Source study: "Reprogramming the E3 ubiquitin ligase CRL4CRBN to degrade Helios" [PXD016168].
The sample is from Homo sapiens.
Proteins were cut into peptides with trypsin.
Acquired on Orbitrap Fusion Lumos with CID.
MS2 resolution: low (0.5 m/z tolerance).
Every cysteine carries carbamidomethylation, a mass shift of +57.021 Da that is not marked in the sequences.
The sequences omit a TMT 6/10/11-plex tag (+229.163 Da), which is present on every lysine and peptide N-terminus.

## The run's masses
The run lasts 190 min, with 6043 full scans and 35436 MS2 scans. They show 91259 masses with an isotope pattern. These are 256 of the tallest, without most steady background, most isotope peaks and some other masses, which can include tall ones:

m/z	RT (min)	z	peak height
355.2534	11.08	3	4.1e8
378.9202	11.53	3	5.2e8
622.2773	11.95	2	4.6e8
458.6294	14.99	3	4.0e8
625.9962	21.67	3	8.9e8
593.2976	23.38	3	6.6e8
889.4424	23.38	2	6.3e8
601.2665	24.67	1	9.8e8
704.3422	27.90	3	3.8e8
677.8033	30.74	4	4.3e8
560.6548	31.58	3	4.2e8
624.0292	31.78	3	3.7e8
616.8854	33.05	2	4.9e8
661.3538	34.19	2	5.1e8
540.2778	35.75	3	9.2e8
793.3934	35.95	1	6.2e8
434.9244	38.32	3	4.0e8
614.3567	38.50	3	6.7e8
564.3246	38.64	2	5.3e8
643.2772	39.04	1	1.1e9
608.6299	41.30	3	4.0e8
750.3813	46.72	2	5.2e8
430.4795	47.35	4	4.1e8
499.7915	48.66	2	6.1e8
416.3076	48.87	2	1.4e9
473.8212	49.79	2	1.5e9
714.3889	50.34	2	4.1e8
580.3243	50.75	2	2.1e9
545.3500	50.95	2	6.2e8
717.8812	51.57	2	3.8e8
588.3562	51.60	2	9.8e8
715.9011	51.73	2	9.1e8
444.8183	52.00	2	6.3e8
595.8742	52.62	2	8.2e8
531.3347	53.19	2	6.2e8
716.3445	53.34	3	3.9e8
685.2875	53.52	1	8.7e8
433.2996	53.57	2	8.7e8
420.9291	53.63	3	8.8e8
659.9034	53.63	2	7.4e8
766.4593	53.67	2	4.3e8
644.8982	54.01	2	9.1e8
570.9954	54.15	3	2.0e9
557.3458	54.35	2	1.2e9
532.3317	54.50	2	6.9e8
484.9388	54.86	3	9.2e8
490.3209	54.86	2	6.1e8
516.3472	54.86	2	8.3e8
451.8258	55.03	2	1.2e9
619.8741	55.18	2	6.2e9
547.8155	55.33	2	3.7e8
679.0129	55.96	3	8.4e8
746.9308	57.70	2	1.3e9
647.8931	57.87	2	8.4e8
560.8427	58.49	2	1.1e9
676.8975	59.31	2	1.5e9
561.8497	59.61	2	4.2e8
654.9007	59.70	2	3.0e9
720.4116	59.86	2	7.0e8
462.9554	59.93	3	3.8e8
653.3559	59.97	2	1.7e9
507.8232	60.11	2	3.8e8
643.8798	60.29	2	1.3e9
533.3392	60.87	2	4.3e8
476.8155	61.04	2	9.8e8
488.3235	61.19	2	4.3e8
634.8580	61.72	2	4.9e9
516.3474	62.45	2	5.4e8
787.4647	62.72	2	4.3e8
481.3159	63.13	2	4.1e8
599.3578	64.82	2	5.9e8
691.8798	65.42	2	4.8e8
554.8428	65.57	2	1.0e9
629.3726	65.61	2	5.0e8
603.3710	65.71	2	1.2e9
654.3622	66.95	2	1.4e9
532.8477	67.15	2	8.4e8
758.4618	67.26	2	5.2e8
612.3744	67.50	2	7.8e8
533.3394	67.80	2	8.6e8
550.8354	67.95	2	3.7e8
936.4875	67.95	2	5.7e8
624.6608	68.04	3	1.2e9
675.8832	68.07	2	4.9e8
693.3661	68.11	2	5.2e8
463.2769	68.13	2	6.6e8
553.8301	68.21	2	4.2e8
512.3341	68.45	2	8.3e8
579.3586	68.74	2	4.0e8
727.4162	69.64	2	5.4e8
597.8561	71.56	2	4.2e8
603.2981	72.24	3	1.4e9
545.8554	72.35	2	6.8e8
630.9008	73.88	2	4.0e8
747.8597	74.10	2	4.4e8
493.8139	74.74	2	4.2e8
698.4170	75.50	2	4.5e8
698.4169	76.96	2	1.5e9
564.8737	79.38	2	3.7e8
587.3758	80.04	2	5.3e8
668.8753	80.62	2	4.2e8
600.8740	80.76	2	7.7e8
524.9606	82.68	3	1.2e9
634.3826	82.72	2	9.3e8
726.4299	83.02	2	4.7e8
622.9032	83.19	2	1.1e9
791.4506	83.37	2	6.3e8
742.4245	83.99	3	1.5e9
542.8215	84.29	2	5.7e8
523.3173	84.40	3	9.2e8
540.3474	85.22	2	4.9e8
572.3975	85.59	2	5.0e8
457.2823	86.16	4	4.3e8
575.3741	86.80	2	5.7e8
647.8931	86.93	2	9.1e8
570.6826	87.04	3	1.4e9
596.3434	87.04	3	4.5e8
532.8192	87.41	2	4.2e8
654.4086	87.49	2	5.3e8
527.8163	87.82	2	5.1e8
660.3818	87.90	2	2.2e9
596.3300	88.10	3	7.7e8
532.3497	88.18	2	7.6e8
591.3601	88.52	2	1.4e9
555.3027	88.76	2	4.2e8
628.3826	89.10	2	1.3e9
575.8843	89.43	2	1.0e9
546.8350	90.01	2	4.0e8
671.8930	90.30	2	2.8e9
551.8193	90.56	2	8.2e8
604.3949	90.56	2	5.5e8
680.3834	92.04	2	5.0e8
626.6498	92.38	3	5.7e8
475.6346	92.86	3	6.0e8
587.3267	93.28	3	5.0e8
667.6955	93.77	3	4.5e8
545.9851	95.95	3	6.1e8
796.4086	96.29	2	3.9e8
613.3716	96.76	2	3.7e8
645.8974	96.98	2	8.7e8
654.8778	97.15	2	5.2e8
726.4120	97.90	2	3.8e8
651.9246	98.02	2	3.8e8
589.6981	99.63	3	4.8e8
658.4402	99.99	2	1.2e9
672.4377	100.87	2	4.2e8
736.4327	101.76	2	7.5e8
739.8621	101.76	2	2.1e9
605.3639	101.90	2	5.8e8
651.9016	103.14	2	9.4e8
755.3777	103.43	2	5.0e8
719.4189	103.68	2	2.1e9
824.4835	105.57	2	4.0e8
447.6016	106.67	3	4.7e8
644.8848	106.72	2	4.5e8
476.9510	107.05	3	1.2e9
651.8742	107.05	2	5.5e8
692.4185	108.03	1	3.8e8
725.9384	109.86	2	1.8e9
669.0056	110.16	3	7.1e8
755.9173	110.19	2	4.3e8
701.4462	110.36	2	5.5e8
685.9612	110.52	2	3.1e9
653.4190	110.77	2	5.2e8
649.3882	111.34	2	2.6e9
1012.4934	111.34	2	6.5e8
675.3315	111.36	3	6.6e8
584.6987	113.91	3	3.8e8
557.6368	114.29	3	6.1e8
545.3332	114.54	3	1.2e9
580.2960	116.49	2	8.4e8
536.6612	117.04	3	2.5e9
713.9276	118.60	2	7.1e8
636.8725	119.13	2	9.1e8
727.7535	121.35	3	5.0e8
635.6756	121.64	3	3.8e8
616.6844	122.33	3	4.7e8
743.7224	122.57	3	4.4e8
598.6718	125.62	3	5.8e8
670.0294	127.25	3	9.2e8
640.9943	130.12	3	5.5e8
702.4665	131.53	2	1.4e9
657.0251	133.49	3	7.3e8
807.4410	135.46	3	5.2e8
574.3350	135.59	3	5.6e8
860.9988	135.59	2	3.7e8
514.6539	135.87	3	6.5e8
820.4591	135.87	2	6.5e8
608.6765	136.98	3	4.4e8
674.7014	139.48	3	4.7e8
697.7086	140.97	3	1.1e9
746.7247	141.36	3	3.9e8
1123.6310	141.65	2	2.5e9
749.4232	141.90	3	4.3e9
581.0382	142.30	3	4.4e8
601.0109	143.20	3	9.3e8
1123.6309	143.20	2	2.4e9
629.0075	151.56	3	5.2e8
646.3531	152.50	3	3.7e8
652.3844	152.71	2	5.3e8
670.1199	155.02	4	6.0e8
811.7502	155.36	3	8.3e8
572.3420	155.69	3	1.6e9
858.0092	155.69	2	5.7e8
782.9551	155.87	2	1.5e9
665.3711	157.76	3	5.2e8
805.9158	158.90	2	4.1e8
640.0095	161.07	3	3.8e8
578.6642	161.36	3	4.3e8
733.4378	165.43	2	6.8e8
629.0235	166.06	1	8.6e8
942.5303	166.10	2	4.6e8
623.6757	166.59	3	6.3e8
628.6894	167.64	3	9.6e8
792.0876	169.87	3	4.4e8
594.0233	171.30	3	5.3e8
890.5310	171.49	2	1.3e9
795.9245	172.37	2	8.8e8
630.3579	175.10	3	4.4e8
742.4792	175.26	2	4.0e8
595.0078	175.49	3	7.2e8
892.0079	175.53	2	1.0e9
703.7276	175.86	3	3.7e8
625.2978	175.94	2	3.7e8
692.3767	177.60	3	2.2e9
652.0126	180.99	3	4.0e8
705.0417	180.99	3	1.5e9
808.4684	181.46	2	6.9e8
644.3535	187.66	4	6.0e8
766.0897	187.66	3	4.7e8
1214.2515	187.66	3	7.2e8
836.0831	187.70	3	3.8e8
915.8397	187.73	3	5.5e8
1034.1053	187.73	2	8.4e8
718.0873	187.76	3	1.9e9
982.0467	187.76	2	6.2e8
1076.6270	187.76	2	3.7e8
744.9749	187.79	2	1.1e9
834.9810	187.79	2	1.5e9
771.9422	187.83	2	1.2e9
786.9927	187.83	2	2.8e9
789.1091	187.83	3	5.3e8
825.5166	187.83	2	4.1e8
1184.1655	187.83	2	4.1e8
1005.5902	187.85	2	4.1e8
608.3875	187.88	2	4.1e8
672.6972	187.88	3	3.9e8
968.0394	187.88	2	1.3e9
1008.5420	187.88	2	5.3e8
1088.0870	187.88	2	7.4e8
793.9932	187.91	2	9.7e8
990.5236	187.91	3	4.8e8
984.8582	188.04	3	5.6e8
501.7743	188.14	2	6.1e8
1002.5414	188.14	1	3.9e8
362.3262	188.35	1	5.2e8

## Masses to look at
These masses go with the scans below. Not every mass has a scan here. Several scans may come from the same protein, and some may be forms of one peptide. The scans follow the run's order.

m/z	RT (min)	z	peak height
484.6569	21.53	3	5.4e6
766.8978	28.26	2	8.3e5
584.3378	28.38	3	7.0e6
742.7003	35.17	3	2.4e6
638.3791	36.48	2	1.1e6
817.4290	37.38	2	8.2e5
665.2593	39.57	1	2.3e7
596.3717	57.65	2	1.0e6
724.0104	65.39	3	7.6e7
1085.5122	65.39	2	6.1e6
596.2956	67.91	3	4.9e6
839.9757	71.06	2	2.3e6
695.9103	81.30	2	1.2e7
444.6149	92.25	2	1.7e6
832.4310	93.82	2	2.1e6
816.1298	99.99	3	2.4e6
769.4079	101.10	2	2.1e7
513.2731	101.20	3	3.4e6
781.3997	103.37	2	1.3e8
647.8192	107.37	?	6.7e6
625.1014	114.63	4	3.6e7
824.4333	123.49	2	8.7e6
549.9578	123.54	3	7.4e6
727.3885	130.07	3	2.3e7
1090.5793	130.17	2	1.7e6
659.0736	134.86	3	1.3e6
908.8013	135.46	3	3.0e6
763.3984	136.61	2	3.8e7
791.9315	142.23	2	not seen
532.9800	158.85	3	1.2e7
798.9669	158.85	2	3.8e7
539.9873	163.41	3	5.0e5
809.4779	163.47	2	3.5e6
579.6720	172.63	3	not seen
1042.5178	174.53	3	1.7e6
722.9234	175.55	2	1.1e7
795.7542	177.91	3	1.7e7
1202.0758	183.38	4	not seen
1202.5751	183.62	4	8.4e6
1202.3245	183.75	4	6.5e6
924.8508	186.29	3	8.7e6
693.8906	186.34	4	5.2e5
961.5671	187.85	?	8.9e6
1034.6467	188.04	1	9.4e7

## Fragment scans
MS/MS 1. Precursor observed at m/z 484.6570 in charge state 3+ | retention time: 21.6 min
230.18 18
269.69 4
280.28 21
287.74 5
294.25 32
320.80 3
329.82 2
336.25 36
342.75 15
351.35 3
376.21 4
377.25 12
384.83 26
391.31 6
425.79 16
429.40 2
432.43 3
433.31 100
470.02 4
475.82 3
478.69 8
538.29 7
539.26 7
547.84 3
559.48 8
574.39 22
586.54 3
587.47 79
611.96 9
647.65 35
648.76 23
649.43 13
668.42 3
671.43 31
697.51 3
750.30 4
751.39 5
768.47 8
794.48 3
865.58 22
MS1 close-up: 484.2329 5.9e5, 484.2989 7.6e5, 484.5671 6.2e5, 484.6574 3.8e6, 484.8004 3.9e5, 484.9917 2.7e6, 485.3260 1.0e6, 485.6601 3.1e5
Best hit: KPPPPTK - 99%
Fragment assignments: 287.74 (y(3)++), 294.25 (b(1)++), 336.25 (y(4)++), 342.75 (b(2)++), 384.83 (y(5)++), 391.31 (b(3)++), 433.31 (y(6)++), 478.69 (prec-H2O+++), 559.48 (a(1)), 574.39 (y(3)), 587.47 (b(1)), 671.43 (y(4)), 768.47 (y(5)), 865.58 (y(6))

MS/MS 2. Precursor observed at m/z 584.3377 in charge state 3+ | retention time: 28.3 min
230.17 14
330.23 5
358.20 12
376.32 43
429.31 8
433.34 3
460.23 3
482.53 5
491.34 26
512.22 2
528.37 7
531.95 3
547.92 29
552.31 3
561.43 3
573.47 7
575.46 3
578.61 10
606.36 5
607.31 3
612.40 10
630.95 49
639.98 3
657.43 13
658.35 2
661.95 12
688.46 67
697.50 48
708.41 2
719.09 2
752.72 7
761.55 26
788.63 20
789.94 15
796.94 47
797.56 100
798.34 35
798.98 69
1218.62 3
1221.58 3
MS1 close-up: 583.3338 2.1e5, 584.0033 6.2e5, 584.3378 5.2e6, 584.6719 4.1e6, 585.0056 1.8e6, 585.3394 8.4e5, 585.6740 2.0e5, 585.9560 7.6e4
Best hit: QAVEMKN(deam)DK - 99%
Fragment assignments: 330.23 (a(1)), 358.20 (b(1)), 376.32 (y(1)), 429.31 (b(2)), 482.53 (y(4)++), 491.34 (y(2)), 528.37 (b(3)), 547.92 (y(5)++), 573.47 (b(6)++), 578.61 (prec-H2O+++), 606.36 (y(3)), 612.40 (y(6)++), 630.95 (b(7)++), 657.43 (b(4)), 658.35 (b(4) 13C), 661.95 (y(7)++), 688.46 (b(8)++), 697.50 (y(8)++), 788.63 (b(5))

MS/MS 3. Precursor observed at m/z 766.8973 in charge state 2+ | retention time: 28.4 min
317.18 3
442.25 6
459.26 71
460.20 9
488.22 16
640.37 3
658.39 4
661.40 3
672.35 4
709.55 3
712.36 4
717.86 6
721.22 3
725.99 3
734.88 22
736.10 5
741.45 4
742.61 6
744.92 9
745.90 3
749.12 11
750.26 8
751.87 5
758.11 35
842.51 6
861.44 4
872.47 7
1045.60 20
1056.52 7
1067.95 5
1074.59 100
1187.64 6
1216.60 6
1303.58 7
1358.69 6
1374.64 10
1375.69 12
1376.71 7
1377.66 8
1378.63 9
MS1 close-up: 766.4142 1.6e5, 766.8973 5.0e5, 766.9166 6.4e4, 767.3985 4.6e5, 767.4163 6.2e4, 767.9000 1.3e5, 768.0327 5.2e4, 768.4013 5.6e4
Best hit: SGNPSSLSDIGNR - 99%
Fragment assignments: 317.18 (b(1)), 442.25 (y(4)-NH3), 459.26 (y(4)), 488.22 (b(3)), 661.40 (y(6)), 672.35 (b(5)), 741.45 (b(6)-H2O), 758.11 (prec-H2O++), 861.44 (y(8)), 872.47 (b(7)), 1045.60 (y(10)), 1056.52 (b(9)-H2O), 1074.59 (b(9)), 1187.64 (b(10)), 1358.69 (b(12))

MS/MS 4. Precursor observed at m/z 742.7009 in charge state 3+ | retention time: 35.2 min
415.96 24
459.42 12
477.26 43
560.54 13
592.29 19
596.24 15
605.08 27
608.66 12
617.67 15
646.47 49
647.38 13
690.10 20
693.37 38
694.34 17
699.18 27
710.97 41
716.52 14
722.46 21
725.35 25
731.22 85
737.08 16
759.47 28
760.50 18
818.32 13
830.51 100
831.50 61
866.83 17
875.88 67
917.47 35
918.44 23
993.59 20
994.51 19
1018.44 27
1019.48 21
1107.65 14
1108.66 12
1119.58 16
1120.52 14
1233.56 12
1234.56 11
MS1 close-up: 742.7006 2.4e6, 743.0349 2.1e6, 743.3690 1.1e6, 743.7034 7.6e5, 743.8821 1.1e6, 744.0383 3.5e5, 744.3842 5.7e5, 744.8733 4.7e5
Best hit: ESSLLAYNTTSHTDQSSR - 99%
Fragment assignments: 415.96 (y(7)++ or b(6)++), 459.42 (y(8)++), 477.26 (y(4)), 560.54 (y(10)++), 592.29 (y(5)), 605.08 (b(9)++), 646.47 (b(4) or b(10)-H2O++), 690.10 (b(11)-H2O++ or y(12)-H2O++), 693.37 (y(6)), 694.34 (y(6) 13C), 699.18 (b(11)++ or y(12)++), 725.35 (y(13)-H2O++), 737.08 (prec-H2O+++), 759.47 (b(5)), 760.50 (b(5) 13C), 818.32 (b(13)++), 830.51 (b(6) or y(7)), 875.88 (b(14)++), 917.47 (y(8)), 918.44 (y(8) 13C), 993.59 (b(7)), 1018.44 (y(9)), 1019.48 (y(9) 13C), 1107.65 (b(8)), 1108.66 (b(8) 13C), 1119.58 (y(10)), 1120.52 (y(10) 13C), 1233.56 (y(11)), 1234.56 (y(11) 13C)

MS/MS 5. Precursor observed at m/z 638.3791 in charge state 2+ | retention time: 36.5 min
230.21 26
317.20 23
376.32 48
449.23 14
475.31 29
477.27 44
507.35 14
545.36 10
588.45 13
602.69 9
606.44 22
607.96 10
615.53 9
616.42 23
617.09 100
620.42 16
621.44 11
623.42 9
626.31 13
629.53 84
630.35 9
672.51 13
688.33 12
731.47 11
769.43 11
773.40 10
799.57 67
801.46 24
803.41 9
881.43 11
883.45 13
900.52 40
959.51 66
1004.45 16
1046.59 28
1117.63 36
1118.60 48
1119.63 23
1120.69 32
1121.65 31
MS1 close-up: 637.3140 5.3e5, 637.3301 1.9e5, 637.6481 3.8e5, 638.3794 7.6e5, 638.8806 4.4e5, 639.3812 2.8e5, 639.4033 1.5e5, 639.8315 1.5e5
Best hit: SCPNIVK - 99%
Fragment assignments: 317.20 (b(1)), 376.32 (y(1)), 449.23 (a(2)), 475.31 (y(2)), 477.27 (b(2)), 588.45 (y(3)), 629.53 (prec-H2O++), 688.33 (b(4)), 773.40 (a(5)), 799.57 (y(5)), 801.46 (b(5)), 883.45 (b(6)-NH3), 900.52 (b(6)), 959.51 (y(6))

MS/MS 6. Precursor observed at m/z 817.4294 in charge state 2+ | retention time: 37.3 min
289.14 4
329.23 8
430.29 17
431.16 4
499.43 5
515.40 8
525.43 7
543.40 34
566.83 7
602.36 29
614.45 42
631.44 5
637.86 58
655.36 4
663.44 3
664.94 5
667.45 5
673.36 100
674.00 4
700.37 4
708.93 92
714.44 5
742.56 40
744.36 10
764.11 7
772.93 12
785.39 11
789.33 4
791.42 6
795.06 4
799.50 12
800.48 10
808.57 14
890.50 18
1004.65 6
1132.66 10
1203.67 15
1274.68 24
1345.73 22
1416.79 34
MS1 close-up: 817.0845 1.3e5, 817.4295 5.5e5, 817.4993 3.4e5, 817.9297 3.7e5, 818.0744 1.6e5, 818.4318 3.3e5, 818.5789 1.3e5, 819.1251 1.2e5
Best hit: AAQYQVNQAAAAQA - 99%
Fragment assignments: 289.14 (y(3)), 663.44 (b(4)), 744.36 (y(8)), 791.42 (b(5)), 808.57 (prec-H2O++), 890.50 (b(6)), 1004.65 (b(7)), 1132.66 (b(8)), 1203.67 (b(9)), 1274.68 (b(10)), 1345.73 (b(11)), 1416.79 (b(12))

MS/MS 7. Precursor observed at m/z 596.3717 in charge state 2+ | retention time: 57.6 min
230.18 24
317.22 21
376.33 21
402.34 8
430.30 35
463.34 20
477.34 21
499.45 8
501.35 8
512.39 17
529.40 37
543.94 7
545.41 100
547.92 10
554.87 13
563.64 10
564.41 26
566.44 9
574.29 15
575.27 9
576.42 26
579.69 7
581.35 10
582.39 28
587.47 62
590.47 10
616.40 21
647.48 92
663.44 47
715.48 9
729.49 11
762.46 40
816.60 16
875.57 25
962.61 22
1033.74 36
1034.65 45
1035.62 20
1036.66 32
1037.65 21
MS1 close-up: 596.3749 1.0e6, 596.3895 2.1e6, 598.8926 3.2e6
Best hit: SIVEASK - 95%
Fragment assignments: 317.22 (b(1)), 376.33 (y(1)), 402.34 (a(2)), 430.30 (b(2)), 463.34 (y(2)), 501.35 (a(3)), 512.39 (b(3)-NH3), 529.40 (b(3)), 587.47 (prec-H2O++), 663.44 (y(4)), 729.49 (b(5)), 762.46 (y(5)), 816.60 (b(6)), 875.57 (y(6))

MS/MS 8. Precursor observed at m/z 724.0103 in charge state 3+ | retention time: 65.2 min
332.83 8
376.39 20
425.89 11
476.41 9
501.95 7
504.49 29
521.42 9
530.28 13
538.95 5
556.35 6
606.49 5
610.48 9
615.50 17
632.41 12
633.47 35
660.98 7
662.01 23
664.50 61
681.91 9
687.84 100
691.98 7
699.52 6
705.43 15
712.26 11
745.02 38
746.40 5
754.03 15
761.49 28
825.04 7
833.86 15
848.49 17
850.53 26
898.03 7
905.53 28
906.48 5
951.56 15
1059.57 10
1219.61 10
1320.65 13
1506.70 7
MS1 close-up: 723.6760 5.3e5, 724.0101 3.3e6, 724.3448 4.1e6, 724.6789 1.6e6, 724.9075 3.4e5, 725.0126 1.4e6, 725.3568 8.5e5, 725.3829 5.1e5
Best hit: ECIESGPGCTWCQK - 99%
Fragment assignments: 332.83 (y(3)++), 376.39 (y(1)), 425.89 (y(4)++), 476.41 (y(5)++), 501.95 (b(7)++), 504.49 (y(2)), 521.42 (b(8)-H2O++), 530.28 (b(8)++), 556.35 (y(6)++), 610.48 (b(9)++), 632.41 (b(3)), 633.47 (y(8)++), 660.98 (b(10)++), 662.01 (y(9)++), 664.50 (y(3)), 705.43 (y(10)++), 745.02 (b(11)-H2O++), 754.03 (b(11)++), 761.49 (b(4)), 825.04 (b(12)-H2O++), 833.86 (b(12)++), 848.49 (b(5)), 850.53 (y(4)), 905.53 (b(6)), 951.56 (y(5)), 1059.57 (b(8)), 1219.61 (b(9)), 1320.65 (b(10)), 1506.70 (b(11))

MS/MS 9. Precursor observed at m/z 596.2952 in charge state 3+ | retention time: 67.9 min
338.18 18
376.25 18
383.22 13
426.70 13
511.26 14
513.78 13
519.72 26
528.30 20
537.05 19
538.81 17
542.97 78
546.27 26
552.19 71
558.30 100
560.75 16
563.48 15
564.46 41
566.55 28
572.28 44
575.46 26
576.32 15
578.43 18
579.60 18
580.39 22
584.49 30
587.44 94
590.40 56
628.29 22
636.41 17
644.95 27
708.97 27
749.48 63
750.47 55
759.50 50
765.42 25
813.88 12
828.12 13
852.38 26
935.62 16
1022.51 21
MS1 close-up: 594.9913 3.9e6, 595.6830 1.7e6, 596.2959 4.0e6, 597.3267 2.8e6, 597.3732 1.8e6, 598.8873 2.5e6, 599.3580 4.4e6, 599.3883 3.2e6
Best hit: TAFSLWSHEQTHN - 99%
Fragment assignments: 383.22 (y(6)++), 426.70 (y(7)++), 519.72 (y(8)++), 580.39 (b(8)++), 590.40 (prec-H2O+++), 628.29 (y(5)), 636.41 (b(4)), 644.95 (b(9)++), 708.97 (b(10)++), 749.48 (b(5)), 759.50 (b(11)++), 765.42 (y(6)), 828.12 (b(12)++), 852.38 (y(7)), 935.62 (b(6)), 1022.51 (b(7))

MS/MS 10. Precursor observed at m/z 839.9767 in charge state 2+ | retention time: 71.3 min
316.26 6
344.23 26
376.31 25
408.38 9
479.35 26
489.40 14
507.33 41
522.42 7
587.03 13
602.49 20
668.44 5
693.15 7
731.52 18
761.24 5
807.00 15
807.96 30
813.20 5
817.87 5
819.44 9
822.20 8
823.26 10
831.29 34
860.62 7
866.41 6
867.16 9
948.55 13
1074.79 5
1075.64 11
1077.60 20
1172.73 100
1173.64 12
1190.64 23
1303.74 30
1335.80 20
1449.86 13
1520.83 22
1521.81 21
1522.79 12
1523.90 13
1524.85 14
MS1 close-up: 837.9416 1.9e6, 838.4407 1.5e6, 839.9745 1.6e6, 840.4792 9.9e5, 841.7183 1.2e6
Best hit: NYPSQEELIK - 99%
Fragment assignments: 316.26 (a(1)), 344.23 (b(1)), 376.31 (y(1)), 479.35 (a(2)), 489.40 (y(2)), 507.33 (b(2)), 587.03 (y(8)++), 602.49 (y(3)), 668.44 (y(9)++), 731.52 (y(4)), 819.44 (b(5)), 831.29 (prec-H2O++), 860.62 (y(5)), 948.55 (b(6)), 1075.64 (y(7)), 1077.60 (b(7)), 1172.73 (y(8)), 1190.64 (b(8)), 1303.74 (b(9)), 1335.80 (y(9))

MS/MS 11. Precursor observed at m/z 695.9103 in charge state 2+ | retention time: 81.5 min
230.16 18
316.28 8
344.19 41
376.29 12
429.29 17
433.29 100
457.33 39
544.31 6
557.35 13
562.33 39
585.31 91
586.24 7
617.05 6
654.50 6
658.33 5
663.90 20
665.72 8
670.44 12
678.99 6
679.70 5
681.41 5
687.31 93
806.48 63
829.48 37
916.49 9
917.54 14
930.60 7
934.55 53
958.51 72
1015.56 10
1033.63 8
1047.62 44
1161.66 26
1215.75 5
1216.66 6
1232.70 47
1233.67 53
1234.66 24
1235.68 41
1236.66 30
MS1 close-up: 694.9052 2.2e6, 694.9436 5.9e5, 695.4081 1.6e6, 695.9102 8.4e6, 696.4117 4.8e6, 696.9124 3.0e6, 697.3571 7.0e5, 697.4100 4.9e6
Best hit: NLQLMEGK - 99%
Fragment assignments: 316.28 (a(1)), 344.19 (b(1)), 376.29 (y(1)), 429.29 (a(2)), 433.29 (y(2)), 457.33 (b(2)), 544.31 (y(3)-H2O), 557.35 (a(3)), 562.33 (y(3)), 585.31 (b(3)), 586.24 (b(3) 13C), 670.44 (a(4)), 681.41 (b(4)-NH3), 687.31 (prec-H2O++), 806.48 (y(5)), 829.48 (b(5)), 916.49 (y(6)-H2O), 917.54 (y(6)-NH3), 930.60 (a(6)), 934.55 (y(6)), 958.51 (b(6)), 1015.56 (b(7)), 1047.62 (y(7))

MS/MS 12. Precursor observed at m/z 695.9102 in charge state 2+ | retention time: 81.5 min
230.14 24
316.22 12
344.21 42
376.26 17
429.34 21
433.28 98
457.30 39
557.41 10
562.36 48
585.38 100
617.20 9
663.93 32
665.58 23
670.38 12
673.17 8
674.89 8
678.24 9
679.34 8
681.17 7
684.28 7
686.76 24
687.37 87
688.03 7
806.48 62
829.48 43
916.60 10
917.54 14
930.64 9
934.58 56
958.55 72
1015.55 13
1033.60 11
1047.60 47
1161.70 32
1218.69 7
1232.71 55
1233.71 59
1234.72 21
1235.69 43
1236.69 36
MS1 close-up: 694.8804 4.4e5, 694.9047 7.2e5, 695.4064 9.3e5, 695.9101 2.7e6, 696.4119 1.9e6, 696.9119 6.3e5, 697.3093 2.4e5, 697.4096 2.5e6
Same precursor as scan 11 and at about the same time. Recurring here: that scan's b(6), b(7), y(1), y(2), y(3), y(5), y(6) and y(7).
Best hit: NLQLMEGK - 99%
Fragment assignments: 316.22 (a(1)), 344.21 (b(1)), 376.26 (y(1)), 429.34 (a(2)), 433.28 (y(2)), 457.30 (b(2)), 557.41 (a(3)), 562.36 (y(3)), 585.38 (b(3)), 687.37 (prec-H2O++), 806.48 (y(5)), 829.48 (b(5)), 916.60 (y(6)-H2O), 917.54 (y(6)-NH3), 934.58 (y(6)), 958.55 (b(6)), 1015.55 (b(7)), 1047.60 (y(7))

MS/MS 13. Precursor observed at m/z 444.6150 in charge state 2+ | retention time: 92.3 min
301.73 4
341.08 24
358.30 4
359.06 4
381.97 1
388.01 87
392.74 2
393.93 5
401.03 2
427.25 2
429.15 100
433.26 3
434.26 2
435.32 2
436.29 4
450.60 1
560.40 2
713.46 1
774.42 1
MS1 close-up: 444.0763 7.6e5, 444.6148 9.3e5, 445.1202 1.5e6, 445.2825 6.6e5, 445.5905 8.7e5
Best hit: no peptide assigned

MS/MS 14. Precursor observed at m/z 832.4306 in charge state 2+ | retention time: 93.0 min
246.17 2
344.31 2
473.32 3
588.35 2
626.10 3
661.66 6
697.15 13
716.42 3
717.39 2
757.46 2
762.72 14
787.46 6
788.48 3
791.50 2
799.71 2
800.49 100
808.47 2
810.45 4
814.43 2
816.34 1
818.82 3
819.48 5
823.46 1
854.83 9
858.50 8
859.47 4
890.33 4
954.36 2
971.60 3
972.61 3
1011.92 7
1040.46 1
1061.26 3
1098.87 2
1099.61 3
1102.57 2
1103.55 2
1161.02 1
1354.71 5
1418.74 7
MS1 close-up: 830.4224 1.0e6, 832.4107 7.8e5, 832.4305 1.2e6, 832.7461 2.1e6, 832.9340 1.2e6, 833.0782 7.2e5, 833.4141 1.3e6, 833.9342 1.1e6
Best hit: M(ox)EAENLASVIDAR - 60%; NEIMHSSEMK - 5%
Fragment assignments (best match): 246.17 (y(2)), 1418.74 (b(11))

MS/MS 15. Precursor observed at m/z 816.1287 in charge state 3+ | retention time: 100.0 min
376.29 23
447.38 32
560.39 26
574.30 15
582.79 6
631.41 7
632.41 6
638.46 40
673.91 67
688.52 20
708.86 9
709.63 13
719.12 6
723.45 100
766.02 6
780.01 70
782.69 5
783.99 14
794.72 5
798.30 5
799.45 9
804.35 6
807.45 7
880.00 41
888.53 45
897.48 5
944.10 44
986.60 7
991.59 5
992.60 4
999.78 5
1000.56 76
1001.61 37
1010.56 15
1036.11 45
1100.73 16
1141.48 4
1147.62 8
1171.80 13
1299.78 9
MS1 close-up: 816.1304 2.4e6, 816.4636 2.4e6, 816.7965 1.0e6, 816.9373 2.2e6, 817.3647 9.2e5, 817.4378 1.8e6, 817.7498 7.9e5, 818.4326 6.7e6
Best hit: TYTSQSIHQAVIAEQLAK - 99%
Fragment assignments: 376.29 (y(1)), 447.38 (y(2)), 560.39 (y(3)), 574.30 (b(8)++), 638.46 (b(9)++), 673.91 (b(10)++), 688.52 (y(4)), 719.12 (y(11)++), 723.45 (b(11)++), 780.01 (b(12)++), 799.45 (y(5)-H2O), 880.00 (b(14)++), 888.53 (y(6)), 897.48 (b(6)), 944.10 (b(15)++), 991.59 (b(16)-H2O++), 1000.56 (b(16)++), 1001.61 (y(7)), 1010.56 (b(7)), 1036.11 (b(17)++), 1100.73 (y(8)), 1147.62 (b(8)), 1171.80 (y(9)), 1299.78 (y(10))

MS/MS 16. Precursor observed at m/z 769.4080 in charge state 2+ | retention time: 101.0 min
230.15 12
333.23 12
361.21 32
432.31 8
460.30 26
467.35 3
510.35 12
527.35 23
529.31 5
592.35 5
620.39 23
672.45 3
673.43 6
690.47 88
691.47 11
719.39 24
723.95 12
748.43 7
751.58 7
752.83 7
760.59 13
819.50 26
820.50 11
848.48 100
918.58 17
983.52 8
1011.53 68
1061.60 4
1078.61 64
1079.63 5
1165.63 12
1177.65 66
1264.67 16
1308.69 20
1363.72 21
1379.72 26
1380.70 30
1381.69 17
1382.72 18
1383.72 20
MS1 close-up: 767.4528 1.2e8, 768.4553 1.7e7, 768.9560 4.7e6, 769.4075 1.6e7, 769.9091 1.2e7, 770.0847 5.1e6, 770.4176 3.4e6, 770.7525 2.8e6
Best hit: MVCVEYPGVVR - 99%
Fragment assignments: 333.23 (a(1)), 361.21 (b(1)), 432.31 (a(2)), 460.30 (b(2)), 510.35 (y(5)-NH3), 527.35 (y(5)), 592.35 (a(3)), 620.39 (b(3)), 672.45 (y(6)-H2O), 673.43 (y(6)-NH3), 690.47 (y(6)), 719.39 (b(4)), 760.59 (prec-H2O++), 819.50 (y(7)), 820.50 (y(7) 13C), 848.48 (b(5)), 918.58 (y(8)), 983.52 (a(6)), 1011.53 (b(6)), 1061.60 (y(9)-NH3), 1078.61 (y(9)), 1079.63 (y(9) 13C), 1165.63 (b(8)), 1177.65 (y(10)), 1264.67 (b(9)), 1363.72 (b(10))

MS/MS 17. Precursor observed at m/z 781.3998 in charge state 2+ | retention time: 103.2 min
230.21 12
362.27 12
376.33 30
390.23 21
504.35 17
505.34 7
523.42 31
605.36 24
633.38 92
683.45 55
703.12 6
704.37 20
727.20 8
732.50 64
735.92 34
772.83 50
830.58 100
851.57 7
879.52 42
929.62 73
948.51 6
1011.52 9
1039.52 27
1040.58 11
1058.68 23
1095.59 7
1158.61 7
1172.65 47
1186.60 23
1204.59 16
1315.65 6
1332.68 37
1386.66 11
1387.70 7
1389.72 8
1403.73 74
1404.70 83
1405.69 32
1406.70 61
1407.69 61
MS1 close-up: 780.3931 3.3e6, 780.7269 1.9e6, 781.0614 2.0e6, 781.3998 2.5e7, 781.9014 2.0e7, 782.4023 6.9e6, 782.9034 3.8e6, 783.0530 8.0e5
Best hit: CNEVFCFK - 99%
Fragment assignments: 362.27 (a(1)), 376.33 (y(1)), 390.23 (b(1)), 504.35 (b(2)), 523.42 (y(2)), 605.36 (a(3)), 633.38 (b(3)), 683.45 (y(3)), 704.37 (a(4)), 732.50 (b(4)), 772.83 (prec-H2O++), 830.58 (y(4)), 851.57 (a(5)), 879.52 (b(5)), 929.62 (y(5)), 1011.52 (a(6)), 1039.52 (b(6)), 1040.58 (b(6) 13C), 1058.68 (y(6)), 1158.61 (a(7)), 1172.65 (y(7)), 1186.60 (b(7))

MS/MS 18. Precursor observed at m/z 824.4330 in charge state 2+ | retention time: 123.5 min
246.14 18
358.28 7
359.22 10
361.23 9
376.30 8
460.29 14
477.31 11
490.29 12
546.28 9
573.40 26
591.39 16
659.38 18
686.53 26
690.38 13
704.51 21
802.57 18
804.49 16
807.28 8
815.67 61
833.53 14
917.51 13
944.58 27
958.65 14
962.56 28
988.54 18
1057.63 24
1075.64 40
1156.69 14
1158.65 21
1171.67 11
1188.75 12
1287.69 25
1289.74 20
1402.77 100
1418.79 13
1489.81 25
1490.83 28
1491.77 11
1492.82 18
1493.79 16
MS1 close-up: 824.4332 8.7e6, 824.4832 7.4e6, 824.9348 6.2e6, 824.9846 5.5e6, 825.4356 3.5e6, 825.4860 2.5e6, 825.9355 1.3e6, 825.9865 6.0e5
Best hit: MEAENLASVIDAR - 95%
Fragment assignments: 246.14 (y(2)), 361.23 (y(3) or b(1)), 490.29 (b(2)), 573.40 (y(5)), 690.38 (b(4)), 804.49 (b(5)), 815.67 (prec-H2O++), 917.51 (b(6)), 958.65 (y(9)), 988.54 (b(7)), 1057.63 (b(8)-H2O), 1075.64 (b(8)), 1156.69 (b(9)-H2O), 1158.65 (y(11)), 1287.69 (y(12) or b(10)), 1402.77 (b(11))

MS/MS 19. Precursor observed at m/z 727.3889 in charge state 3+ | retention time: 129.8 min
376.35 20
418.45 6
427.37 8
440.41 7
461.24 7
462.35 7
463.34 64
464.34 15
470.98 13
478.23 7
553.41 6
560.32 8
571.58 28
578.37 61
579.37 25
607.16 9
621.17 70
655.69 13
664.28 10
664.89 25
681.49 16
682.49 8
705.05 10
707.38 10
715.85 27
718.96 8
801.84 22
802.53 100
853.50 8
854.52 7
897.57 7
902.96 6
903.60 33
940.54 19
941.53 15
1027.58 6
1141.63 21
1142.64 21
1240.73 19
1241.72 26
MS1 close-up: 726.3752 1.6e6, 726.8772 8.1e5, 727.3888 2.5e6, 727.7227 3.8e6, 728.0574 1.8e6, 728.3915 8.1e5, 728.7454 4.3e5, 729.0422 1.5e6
Best hit: PLLQSEEDVSQFDSK - 99%
Fragment assignments: 376.35 (y(1)), 427.37 (y(5)++), 440.41 (b(2)), 463.34 (y(2)), 464.34 (y(2) 13C), 470.98 (y(6)++), 553.41 (b(3)), 560.32 (y(3)-H2O), 571.58 (b(8)++), 578.37 (y(3)), 579.37 (y(3) 13C), 621.17 (b(9)++), 664.28 (b(10)++), 681.49 (b(4)), 682.49 (b(4) 13C), 801.84 (b(12)++), 853.50 (y(5)), 897.57 (b(6)), 902.96 (b(14)++), 940.54 (y(6)), 1141.63 (b(8)), 1240.73 (b(9))

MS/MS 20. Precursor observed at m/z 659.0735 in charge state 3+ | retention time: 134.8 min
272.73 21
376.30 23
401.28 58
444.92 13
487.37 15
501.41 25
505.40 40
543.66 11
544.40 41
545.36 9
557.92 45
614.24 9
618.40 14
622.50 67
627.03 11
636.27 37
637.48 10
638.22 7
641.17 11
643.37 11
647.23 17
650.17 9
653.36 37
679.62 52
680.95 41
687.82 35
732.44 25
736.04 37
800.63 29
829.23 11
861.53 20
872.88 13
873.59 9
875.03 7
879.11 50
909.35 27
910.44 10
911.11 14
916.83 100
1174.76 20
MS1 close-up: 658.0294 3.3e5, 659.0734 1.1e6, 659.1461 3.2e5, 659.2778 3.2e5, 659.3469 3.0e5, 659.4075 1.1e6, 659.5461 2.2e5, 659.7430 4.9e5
Best hit: KVDSLLENLEK - 99%
Fragment assignments: 376.30 (y(1)), 401.28 (b(3)++), 444.92 (b(4)++), 487.37 (y(2)-H2O), 501.41 (b(5)++), 505.40 (y(2)), 544.40 (y(7)++), 557.92 (b(6)++), 618.40 (y(3)), 622.50 (b(7)++), 653.36 (prec-H2O+++), 679.62 (b(8)++), 732.44 (y(4)), 736.04 (b(9)++), 800.63 (b(10)++), 861.53 (y(5)), 1174.76 (y(8))

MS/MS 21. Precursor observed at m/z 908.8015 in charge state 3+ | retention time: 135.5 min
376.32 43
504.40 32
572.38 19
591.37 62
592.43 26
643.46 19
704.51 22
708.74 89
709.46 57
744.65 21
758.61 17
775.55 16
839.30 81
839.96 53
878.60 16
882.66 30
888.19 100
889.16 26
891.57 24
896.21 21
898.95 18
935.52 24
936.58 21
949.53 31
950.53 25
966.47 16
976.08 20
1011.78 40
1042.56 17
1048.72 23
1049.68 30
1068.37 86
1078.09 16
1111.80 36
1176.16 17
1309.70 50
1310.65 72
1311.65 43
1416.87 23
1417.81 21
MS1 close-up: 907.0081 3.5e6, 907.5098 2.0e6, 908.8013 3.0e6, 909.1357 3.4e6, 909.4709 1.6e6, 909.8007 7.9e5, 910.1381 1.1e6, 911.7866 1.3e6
Best hit: SSQGSSSVSSDAPGNVLCALSQK - 90%
Fragment assignments: 376.32 (y(1)), 504.40 (y(2)), 572.38 (b(4)-NH3), 591.37 (y(3)), 592.43 (y(3) 13C), 704.51 (y(4)), 708.74 (y(11)++), 758.61 (y(5)-NH3), 775.55 (y(5)), 839.30 (b(16)++), 935.52 (y(6)), 949.53 (b(8)), 966.47 (b(18)-H2O++), 1048.72 (y(7)), 1068.37 (y(19)++), 1309.70 (b(12))

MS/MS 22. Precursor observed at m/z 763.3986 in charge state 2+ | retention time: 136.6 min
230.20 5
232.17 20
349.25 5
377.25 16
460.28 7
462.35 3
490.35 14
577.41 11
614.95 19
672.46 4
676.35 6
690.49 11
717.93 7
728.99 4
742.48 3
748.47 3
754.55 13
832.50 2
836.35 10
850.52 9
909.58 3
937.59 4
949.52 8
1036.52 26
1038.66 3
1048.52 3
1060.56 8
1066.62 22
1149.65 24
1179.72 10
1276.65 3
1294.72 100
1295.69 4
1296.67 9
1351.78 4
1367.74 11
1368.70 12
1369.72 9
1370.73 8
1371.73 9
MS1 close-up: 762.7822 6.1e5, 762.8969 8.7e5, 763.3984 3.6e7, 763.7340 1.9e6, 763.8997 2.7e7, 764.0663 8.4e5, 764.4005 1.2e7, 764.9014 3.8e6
Best hit: FLSLCSELDGR - 99%
Fragment assignments: 232.17 (y(2)), 349.25 (a(1)), 377.25 (b(1)), 460.28 (y(4)), 462.35 (a(2)), 490.35 (b(2)), 577.41 (b(3)), 672.46 (b(4)-H2O), 676.35 (y(6)), 690.49 (b(4)), 754.55 (prec-H2O++), 832.50 (b(5)-H2O), 836.35 (y(7)), 850.52 (b(5)), 909.58 (a(6)), 937.59 (b(6)), 949.52 (y(8)), 1036.52 (y(9)), 1038.66 (a(7)), 1048.52 (b(7)-H2O), 1066.62 (b(7)), 1149.65 (y(10)), 1179.72 (b(8)), 1276.65 (b(9)-H2O), 1294.72 (b(9)), 1295.69 (b(9) 13C), 1351.78 (b(10))

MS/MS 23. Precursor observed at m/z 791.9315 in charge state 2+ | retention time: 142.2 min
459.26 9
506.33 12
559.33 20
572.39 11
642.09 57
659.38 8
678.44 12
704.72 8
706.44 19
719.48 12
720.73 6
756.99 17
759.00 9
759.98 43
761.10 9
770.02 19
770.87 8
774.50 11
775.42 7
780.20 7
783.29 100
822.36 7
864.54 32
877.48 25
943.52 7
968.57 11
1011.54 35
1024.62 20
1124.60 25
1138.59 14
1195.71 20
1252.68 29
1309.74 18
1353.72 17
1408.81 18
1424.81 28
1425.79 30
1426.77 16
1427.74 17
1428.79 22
Best hit: TNNFSAFLANVR - 99%
Fragment assignments: 459.26 (y(4)), 559.33 (b(3)), 572.39 (y(5)), 678.44 (a(4)), 706.44 (b(4)), 719.48 (y(6)), 783.29 (prec-H2O++), 864.54 (b(6)), 877.48 (y(8)), 1011.54 (b(7)), 1024.62 (y(9)), 1124.60 (b(8)), 1138.59 (y(10)), 1195.71 (b(9)), 1252.68 (y(11)), 1309.74 (b(10)), 1408.81 (b(11))

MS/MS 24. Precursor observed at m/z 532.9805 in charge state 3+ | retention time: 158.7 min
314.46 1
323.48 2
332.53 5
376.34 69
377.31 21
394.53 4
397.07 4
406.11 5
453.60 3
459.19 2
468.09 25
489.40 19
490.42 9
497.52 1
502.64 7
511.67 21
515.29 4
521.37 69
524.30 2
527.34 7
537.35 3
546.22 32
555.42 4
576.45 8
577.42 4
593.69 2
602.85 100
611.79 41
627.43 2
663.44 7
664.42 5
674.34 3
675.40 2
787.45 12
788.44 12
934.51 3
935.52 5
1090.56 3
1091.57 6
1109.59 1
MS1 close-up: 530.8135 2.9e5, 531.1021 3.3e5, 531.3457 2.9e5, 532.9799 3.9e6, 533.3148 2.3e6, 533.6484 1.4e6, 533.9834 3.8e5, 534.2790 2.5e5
Best hit: VTEDLFSSLK - 99%
Fragment assignments: 376.34 (y(1)), 377.31 (y(1) 13C), 468.09 (b(6)++), 489.40 (y(2)), 511.67 (b(7)++), 576.45 (y(3)), 611.79 (b(9)++), 663.44 (y(4)), 674.34 (b(4)), 787.45 (b(5)), 934.51 (b(6)), 1090.56 (b(8)-H2O)

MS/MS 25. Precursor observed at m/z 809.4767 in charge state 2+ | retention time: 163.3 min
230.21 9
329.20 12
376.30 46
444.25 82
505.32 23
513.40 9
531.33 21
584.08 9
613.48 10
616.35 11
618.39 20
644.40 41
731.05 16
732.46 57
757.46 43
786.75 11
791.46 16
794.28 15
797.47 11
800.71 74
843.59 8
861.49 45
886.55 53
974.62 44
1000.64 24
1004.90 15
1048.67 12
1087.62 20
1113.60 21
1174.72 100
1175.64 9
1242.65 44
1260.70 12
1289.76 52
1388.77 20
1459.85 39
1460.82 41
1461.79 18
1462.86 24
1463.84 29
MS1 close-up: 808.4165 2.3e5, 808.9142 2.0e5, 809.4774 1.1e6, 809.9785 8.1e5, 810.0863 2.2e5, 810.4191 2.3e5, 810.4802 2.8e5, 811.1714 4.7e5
Relative to scan 20, this peptide measures about 357.26 Da lighter. Recurring here: scan 20's y(1), y(2), y(3), y(4), y(5) and y(8).
Best hit: VDSLLENLEK - 99%
Fragment assignments: 329.20 (b(1)), 376.30 (y(1)), 444.25 (b(2)), 505.32 (y(2)), 513.40 (b(3)-H2O), 531.33 (b(3)), 616.35 (a(4)), 618.39 (y(3)), 644.40 (b(4)), 732.46 (y(4)), 757.46 (b(5)), 800.71 (prec-H2O++), 843.59 (y(5)-H2O), 861.49 (y(5)), 886.55 (b(6)), 974.62 (y(6)), 1000.64 (b(7)), 1087.62 (y(7)), 1113.60 (b(8)), 1174.72 (y(8)), 1175.64 (y(8) 13C), 1242.65 (b(9)), 1289.76 (y(9))

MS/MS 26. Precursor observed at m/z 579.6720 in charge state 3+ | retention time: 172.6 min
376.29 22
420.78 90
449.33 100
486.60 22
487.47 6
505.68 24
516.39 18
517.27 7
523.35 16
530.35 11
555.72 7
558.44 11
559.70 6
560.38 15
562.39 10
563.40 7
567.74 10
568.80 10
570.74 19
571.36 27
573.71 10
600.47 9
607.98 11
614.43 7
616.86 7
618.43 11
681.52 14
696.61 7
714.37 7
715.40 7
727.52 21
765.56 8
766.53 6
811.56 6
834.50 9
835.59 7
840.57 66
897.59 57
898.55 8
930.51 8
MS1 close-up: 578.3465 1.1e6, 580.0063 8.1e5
Best hit: ALAELLGPYGM(ox)K - 99%
Fragment assignments: 376.29 (y(1)), 420.78 (b(6)++), 449.33 (y(6)++ or b(7)++), 505.68 (y(7)++), 523.35 (y(2)), 562.39 (y(8)++ or y(3)-H2O), 573.71 (prec-H2O+++), 607.98 (b(10)++), 614.43 (b(4)), 681.52 (b(11)++), 727.52 (b(5)), 840.57 (y(5) or b(6)), 897.59 (b(7) or y(6))

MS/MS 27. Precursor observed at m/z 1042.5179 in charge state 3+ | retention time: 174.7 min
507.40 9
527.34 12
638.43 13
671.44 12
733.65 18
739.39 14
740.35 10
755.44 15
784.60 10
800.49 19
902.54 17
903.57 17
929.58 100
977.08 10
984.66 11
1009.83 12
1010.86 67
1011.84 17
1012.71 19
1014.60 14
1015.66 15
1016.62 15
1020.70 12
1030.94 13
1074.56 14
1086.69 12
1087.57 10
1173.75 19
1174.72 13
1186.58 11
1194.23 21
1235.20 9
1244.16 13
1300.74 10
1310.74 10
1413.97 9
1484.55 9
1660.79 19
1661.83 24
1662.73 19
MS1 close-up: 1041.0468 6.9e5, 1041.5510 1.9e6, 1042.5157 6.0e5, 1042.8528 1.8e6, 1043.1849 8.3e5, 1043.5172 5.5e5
Best hit: ALLIDEVCCQNDGPHSALYTMMK picked at isotope +1 - 95%
Fragment assignments: 507.40 (y(2)), 527.34 (b(3)), 638.43 (y(3)), 739.39 (y(4)), 755.44 (b(5)), 902.54 (y(5)), 1010.86 (b(16)-H2O++), 1015.66 (y(6)), 1086.69 (y(7)), 1087.57 (y(7) 13C), 1173.75 (y(8)), 1174.72 (y(8) 13C), 1244.16 (b(20)++), 1300.74 (b(21)-H2O++), 1310.74 (y(9)), 1660.79 (b(12)), 1661.83 (b(12) 13C)

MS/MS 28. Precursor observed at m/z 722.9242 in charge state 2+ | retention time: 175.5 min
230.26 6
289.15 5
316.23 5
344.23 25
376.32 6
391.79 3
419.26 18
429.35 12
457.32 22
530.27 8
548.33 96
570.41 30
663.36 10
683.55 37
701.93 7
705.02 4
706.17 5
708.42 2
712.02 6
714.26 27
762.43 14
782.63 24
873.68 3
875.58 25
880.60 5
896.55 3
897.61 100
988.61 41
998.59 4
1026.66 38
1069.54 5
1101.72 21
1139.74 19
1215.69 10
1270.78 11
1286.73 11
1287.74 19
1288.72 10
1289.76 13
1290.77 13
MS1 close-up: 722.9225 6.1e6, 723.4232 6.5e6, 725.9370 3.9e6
Best hit: NILLVDEIMR - 99%
Fragment assignments: 289.15 (y(2)-NH3), 316.23 (a(1)), 344.23 (b(1)), 419.26 (y(3)), 429.35 (a(2)), 457.32 (b(2)), 530.27 (y(4)-H2O), 548.33 (y(4)), 570.41 (b(3)), 663.36 (y(5)), 683.55 (b(4)), 714.26 (prec-H2O++), 762.43 (y(6)), 782.63 (b(5)), 875.58 (y(7)), 880.60 (b(6)-NH3), 897.61 (b(6)), 988.61 (y(8)), 998.59 (a(7)), 1026.66 (b(7)), 1101.72 (y(9)), 1139.74 (b(8)), 1270.78 (b(9))

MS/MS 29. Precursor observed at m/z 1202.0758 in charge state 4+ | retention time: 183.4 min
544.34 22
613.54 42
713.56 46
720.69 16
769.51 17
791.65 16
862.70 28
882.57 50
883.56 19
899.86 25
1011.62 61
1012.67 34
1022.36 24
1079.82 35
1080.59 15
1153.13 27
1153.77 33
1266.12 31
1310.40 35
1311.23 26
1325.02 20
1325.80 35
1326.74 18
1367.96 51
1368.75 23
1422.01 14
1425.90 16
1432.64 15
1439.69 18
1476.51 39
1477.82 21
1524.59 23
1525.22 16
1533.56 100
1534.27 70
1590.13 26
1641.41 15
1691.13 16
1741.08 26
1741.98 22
Best hit: LSNPQIEWQNSTIDSEDGEQFDNMTDGVAEPMHGSLAGVK - 90%
Fragment assignments: 544.34 (b(3)), 613.54 (y(10)++), 713.56 (y(12)++), 769.51 (b(5)), 791.65 (y(14)++), 882.57 (b(6)), 883.56 (b(6) 13C), 899.86 (y(16)++), 1011.62 (b(7)), 1012.67 (b(7) 13C), 1022.36 (y(18)++ or y(27)+++), 1079.82 (y(19)++), 1153.13 (y(20)++), 1310.40 (y(23)++), 1325.02 (b(21)++), 1325.80 (b(9)), 1326.74 (b(9) 13C), 1367.96 (y(24)++), 1425.90 (y(12)), 1432.64 (y(25)++), 1533.56 (y(27)++), 1590.13 (y(28)++), 1641.41 (b(27)++), 1691.13 (b(28)++), 1741.08 (y(31)++ or b(13))

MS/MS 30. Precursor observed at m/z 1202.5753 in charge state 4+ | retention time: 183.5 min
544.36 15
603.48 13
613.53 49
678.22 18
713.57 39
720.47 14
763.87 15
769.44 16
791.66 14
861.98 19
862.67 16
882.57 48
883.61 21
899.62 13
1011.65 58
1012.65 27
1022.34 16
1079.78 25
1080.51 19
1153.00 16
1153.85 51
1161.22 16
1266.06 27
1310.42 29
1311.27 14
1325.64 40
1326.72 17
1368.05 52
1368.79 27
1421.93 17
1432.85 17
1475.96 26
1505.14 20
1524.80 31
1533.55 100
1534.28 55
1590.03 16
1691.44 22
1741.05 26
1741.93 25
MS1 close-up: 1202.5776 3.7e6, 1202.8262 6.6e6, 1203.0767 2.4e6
Best hit: LSNPQIEWQNSTIDSEDGEQFDNMTDGVAEPMHGSLAGVK picked at isotope +2 - 80%; LSNPQIEWQNSTIDSEDGEQFDN(deam)MTDGVAEPMHGSLAGVK picked at isotope +1 - 10%
Fragment assignments (best match): 544.36 (b(3)), 603.48 (y(4)), 613.53 (y(10)++), 678.22 (y(11)++), 713.57 (y(12)++), 720.47 (b(10)++), 769.44 (b(5)), 791.66 (y(14)++), 882.57 (b(6)), 883.61 (b(6) 13C), 899.62 (y(16)++), 1011.65 (b(7)), 1012.65 (b(7) 13C), 1022.34 (y(18)++), 1079.78 (y(19)++), 1153.00 (y(20)++), 1161.22 (y(31)+++), 1310.42 (y(23)++), 1325.64 (b(9)), 1326.72 (b(9) 13C), 1368.05 (y(24)++), 1475.96 (y(26)++), 1505.14 (b(24)++), 1524.80 (y(13)), 1533.55 (y(27)++), 1590.03 (y(28)++), 1741.05 (b(13) or y(31)++)

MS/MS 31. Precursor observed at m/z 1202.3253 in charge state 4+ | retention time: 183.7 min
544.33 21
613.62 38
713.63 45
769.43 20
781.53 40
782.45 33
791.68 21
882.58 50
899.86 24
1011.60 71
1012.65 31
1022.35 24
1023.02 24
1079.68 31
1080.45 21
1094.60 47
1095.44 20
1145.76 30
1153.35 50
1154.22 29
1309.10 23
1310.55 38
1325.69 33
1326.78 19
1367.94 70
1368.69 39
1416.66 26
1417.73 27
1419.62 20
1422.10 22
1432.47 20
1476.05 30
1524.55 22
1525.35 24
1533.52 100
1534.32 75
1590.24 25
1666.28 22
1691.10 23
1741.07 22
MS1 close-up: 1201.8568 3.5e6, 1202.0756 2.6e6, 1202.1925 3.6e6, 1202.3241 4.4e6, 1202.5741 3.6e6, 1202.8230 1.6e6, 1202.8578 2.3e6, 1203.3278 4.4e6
Best hit: LSNPQIEWQNSTIDSEDGEQFDNMTDGVAEPMHGSLAGVK picked at isotope +1 - 75%; LSNPQIEWQNSTIDSEDGEQFDN(deam)MTDGVAEPMHGSLAGVK - 5%
Fragment assignments (best match): 544.33 (b(3)), 613.62 (y(10)++), 713.63 (y(12)++), 769.43 (b(5)), 791.68 (y(14)++), 882.58 (b(6)), 899.86 (y(16)++), 1011.60 (b(7)), 1012.65 (b(7) 13C), 1079.68 (y(19)++), 1153.35 (y(20)++), 1310.55 (y(23)++), 1325.69 (b(9)), 1326.78 (b(9) 13C), 1367.94 (y(24)++), 1432.47 (y(25)++), 1476.05 (y(26)++), 1533.52 (y(27)++), 1691.10 (b(28)++), 1741.07 (b(13) or y(31)++)

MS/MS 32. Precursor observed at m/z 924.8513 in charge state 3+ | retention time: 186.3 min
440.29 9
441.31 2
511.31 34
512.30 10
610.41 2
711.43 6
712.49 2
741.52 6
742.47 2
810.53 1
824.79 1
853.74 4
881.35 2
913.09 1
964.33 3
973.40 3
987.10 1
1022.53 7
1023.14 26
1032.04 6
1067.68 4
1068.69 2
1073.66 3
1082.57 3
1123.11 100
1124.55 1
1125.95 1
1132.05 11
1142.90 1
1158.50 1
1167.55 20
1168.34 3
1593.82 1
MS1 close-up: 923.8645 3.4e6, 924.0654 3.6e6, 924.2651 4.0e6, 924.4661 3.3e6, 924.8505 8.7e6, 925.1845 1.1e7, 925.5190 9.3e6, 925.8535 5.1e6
Best hit: PSLTLPASAPGPEEALTTVTVAPAPR - 90%
Fragment assignments: 440.29 (y(4)), 441.31 (y(4) 13C), 511.31 (y(5)), 512.30 (y(5) 13C), 711.43 (y(7)), 712.49 (y(7) 13C), 741.52 (b(5)), 742.47 (b(5) 13C), 810.53 (y(8)), 853.74 (y(17)++), 1022.53 (b(19)-H2O++), 1067.68 (b(9)), 1068.69 (b(9) 13C), 1082.57 (b(20)++), 1123.11 (b(21)-H2O++ or y(23)++), 1132.05 (b(21)++), 1167.55 (b(22)++)

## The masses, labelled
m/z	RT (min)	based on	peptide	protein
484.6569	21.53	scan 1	KPPPPTK	PRRC2A
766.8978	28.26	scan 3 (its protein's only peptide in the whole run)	SGNPSSLSDIGNR	CACNB3 (rests on one peptide)
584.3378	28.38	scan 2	QAVEMKN(deam)DK	HNRNPC
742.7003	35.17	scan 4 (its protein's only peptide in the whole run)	ESSLLAYNTTSHTDQSSR	FLI1 (rests on one peptide)
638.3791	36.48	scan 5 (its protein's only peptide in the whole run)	SCPNIVK	TAF2 (rests on one peptide)
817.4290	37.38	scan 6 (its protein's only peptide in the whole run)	AAQYQVNQAAAAQA	MBNL1 (rests on one peptide)
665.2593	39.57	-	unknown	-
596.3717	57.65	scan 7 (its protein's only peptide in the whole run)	SIVEASK	TRIM63 (rests on one peptide)
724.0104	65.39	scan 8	ECIESGPGCTWCQK	ITGB2
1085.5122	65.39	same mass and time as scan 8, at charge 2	ECIESGPGCTWCQK	ITGB2
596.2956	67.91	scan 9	TAFSLWSHEQTHN	ZBTB21
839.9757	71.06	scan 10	NYPSQEELIK	BRCA1
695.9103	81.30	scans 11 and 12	NLQLMEGK	BRCA1
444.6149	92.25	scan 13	unknown	-
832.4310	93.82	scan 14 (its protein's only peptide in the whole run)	M(ox)EAENLASVIDAR (uncertain)	UTP25, if the peptide is right (rests on one peptide)
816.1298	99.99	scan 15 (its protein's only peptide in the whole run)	TYTSQSIHQAVIAEQLAK	COG5 (rests on one peptide)
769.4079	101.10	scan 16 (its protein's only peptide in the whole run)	MVCVEYPGVVR	GTF3C5 (rests on one peptide)
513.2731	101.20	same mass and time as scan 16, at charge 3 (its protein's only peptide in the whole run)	MVCVEYPGVVR	GTF3C5 (rests on one peptide)
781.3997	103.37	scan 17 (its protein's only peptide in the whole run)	CNEVFCFK	ARIH2 (rests on one peptide)
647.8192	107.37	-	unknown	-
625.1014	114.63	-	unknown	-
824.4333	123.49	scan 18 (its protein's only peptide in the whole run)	MEAENLASVIDAR	UTP25 (rests on one peptide)
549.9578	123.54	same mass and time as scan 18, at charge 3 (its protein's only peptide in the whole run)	MEAENLASVIDAR	UTP25 (rests on one peptide)
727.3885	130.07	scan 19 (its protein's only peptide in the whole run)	PLLQSEEDVSQFDSK	RPS6KB1 (rests on one peptide)
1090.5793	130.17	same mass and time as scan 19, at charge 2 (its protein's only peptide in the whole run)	PLLQSEEDVSQFDSK	RPS6KB1 (rests on one peptide)
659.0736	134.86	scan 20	KVDSLLENLEK	HNRNPC (or a close relative)
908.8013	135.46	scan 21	SSQGSSSVSSDAPGNVLCALSQK	ZBTB21
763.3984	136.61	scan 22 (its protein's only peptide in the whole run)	FLSLCSELDGR	TUT1 (rests on one peptide)
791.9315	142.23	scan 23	TNNFSAFLANVR	SPC25
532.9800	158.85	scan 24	VTEDLFSSLK	NCKAP1L
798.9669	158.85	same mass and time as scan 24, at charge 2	VTEDLFSSLK	NCKAP1L
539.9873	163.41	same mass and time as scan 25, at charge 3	VDSLLENLEK	HNRNPC (or a close relative)
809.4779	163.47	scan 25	VDSLLENLEK	HNRNPC (or a close relative)
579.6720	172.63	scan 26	ALAELLGPYGM(ox)K	NCKAP1L
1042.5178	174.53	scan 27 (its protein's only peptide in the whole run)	ALLIDEVCCQNDGPHSALYTMMK picked at isotope +1	PUM2 (rests on one peptide)
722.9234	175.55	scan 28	NILLVDEIMR	CCT6A (or a close relative)
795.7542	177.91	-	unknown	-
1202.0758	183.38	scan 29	LSNPQIEWQNSTIDSEDGEQFDNMTDGVAEPMHGSLAGVK	ADNP
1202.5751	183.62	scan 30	LSNPQIEWQNSTIDSEDGEQFDNMTDGVAEPMHGSLAGVK picked at isotope +2 (uncertain)	ADNP
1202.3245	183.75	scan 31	LSNPQIEWQNSTIDSEDGEQFDNMTDGVAEPMHGSLAGVK picked at isotope +1 (modification uncertain)	ADNP
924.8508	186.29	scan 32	PSLTLPASAPGPEEALTTVTVAPAPR	PRRC2A
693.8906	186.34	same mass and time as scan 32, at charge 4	PSLTLPASAPGPEEALTTVTVAPAPR	PRRC2A
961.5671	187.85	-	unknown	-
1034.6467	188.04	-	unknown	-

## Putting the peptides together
- Scans 1 and 32: 2 peptides of Protein PRRC2A (PRRC2A, P48634). These scans cover residues 954-960 and 1275-1300 of its 2157 residues.
- Scans 2, 20 and 25: 3 peptides of Heterogeneous nuclear ribonucleoproteins C1/C2 (HNRNPC, P07910). These scans cover residues 206-216 and 224-232 of its 306 residues. 2 of the peptides could also come from a close relative.
- Scans 9 and 21: 2 peptides of Zinc finger and BTB domain-containing protein 21 (ZBTB21, Q9ULJ3). These scans cover residues 361-383 and 1054-1066 of its 1066 residues.
- Scans 10, 11 and 12: 2 peptides of Breast cancer type 1 susceptibility protein (BRCA1, P38398). These scans cover residues 665-672 and 1521-1530 of its 1863 residues.
- Scans 24 and 26: 2 peptides of Nck-associated protein 1-like (NCKAP1L, P55160). These scans cover residues 304-313 and 839-850 of its 1127 residues.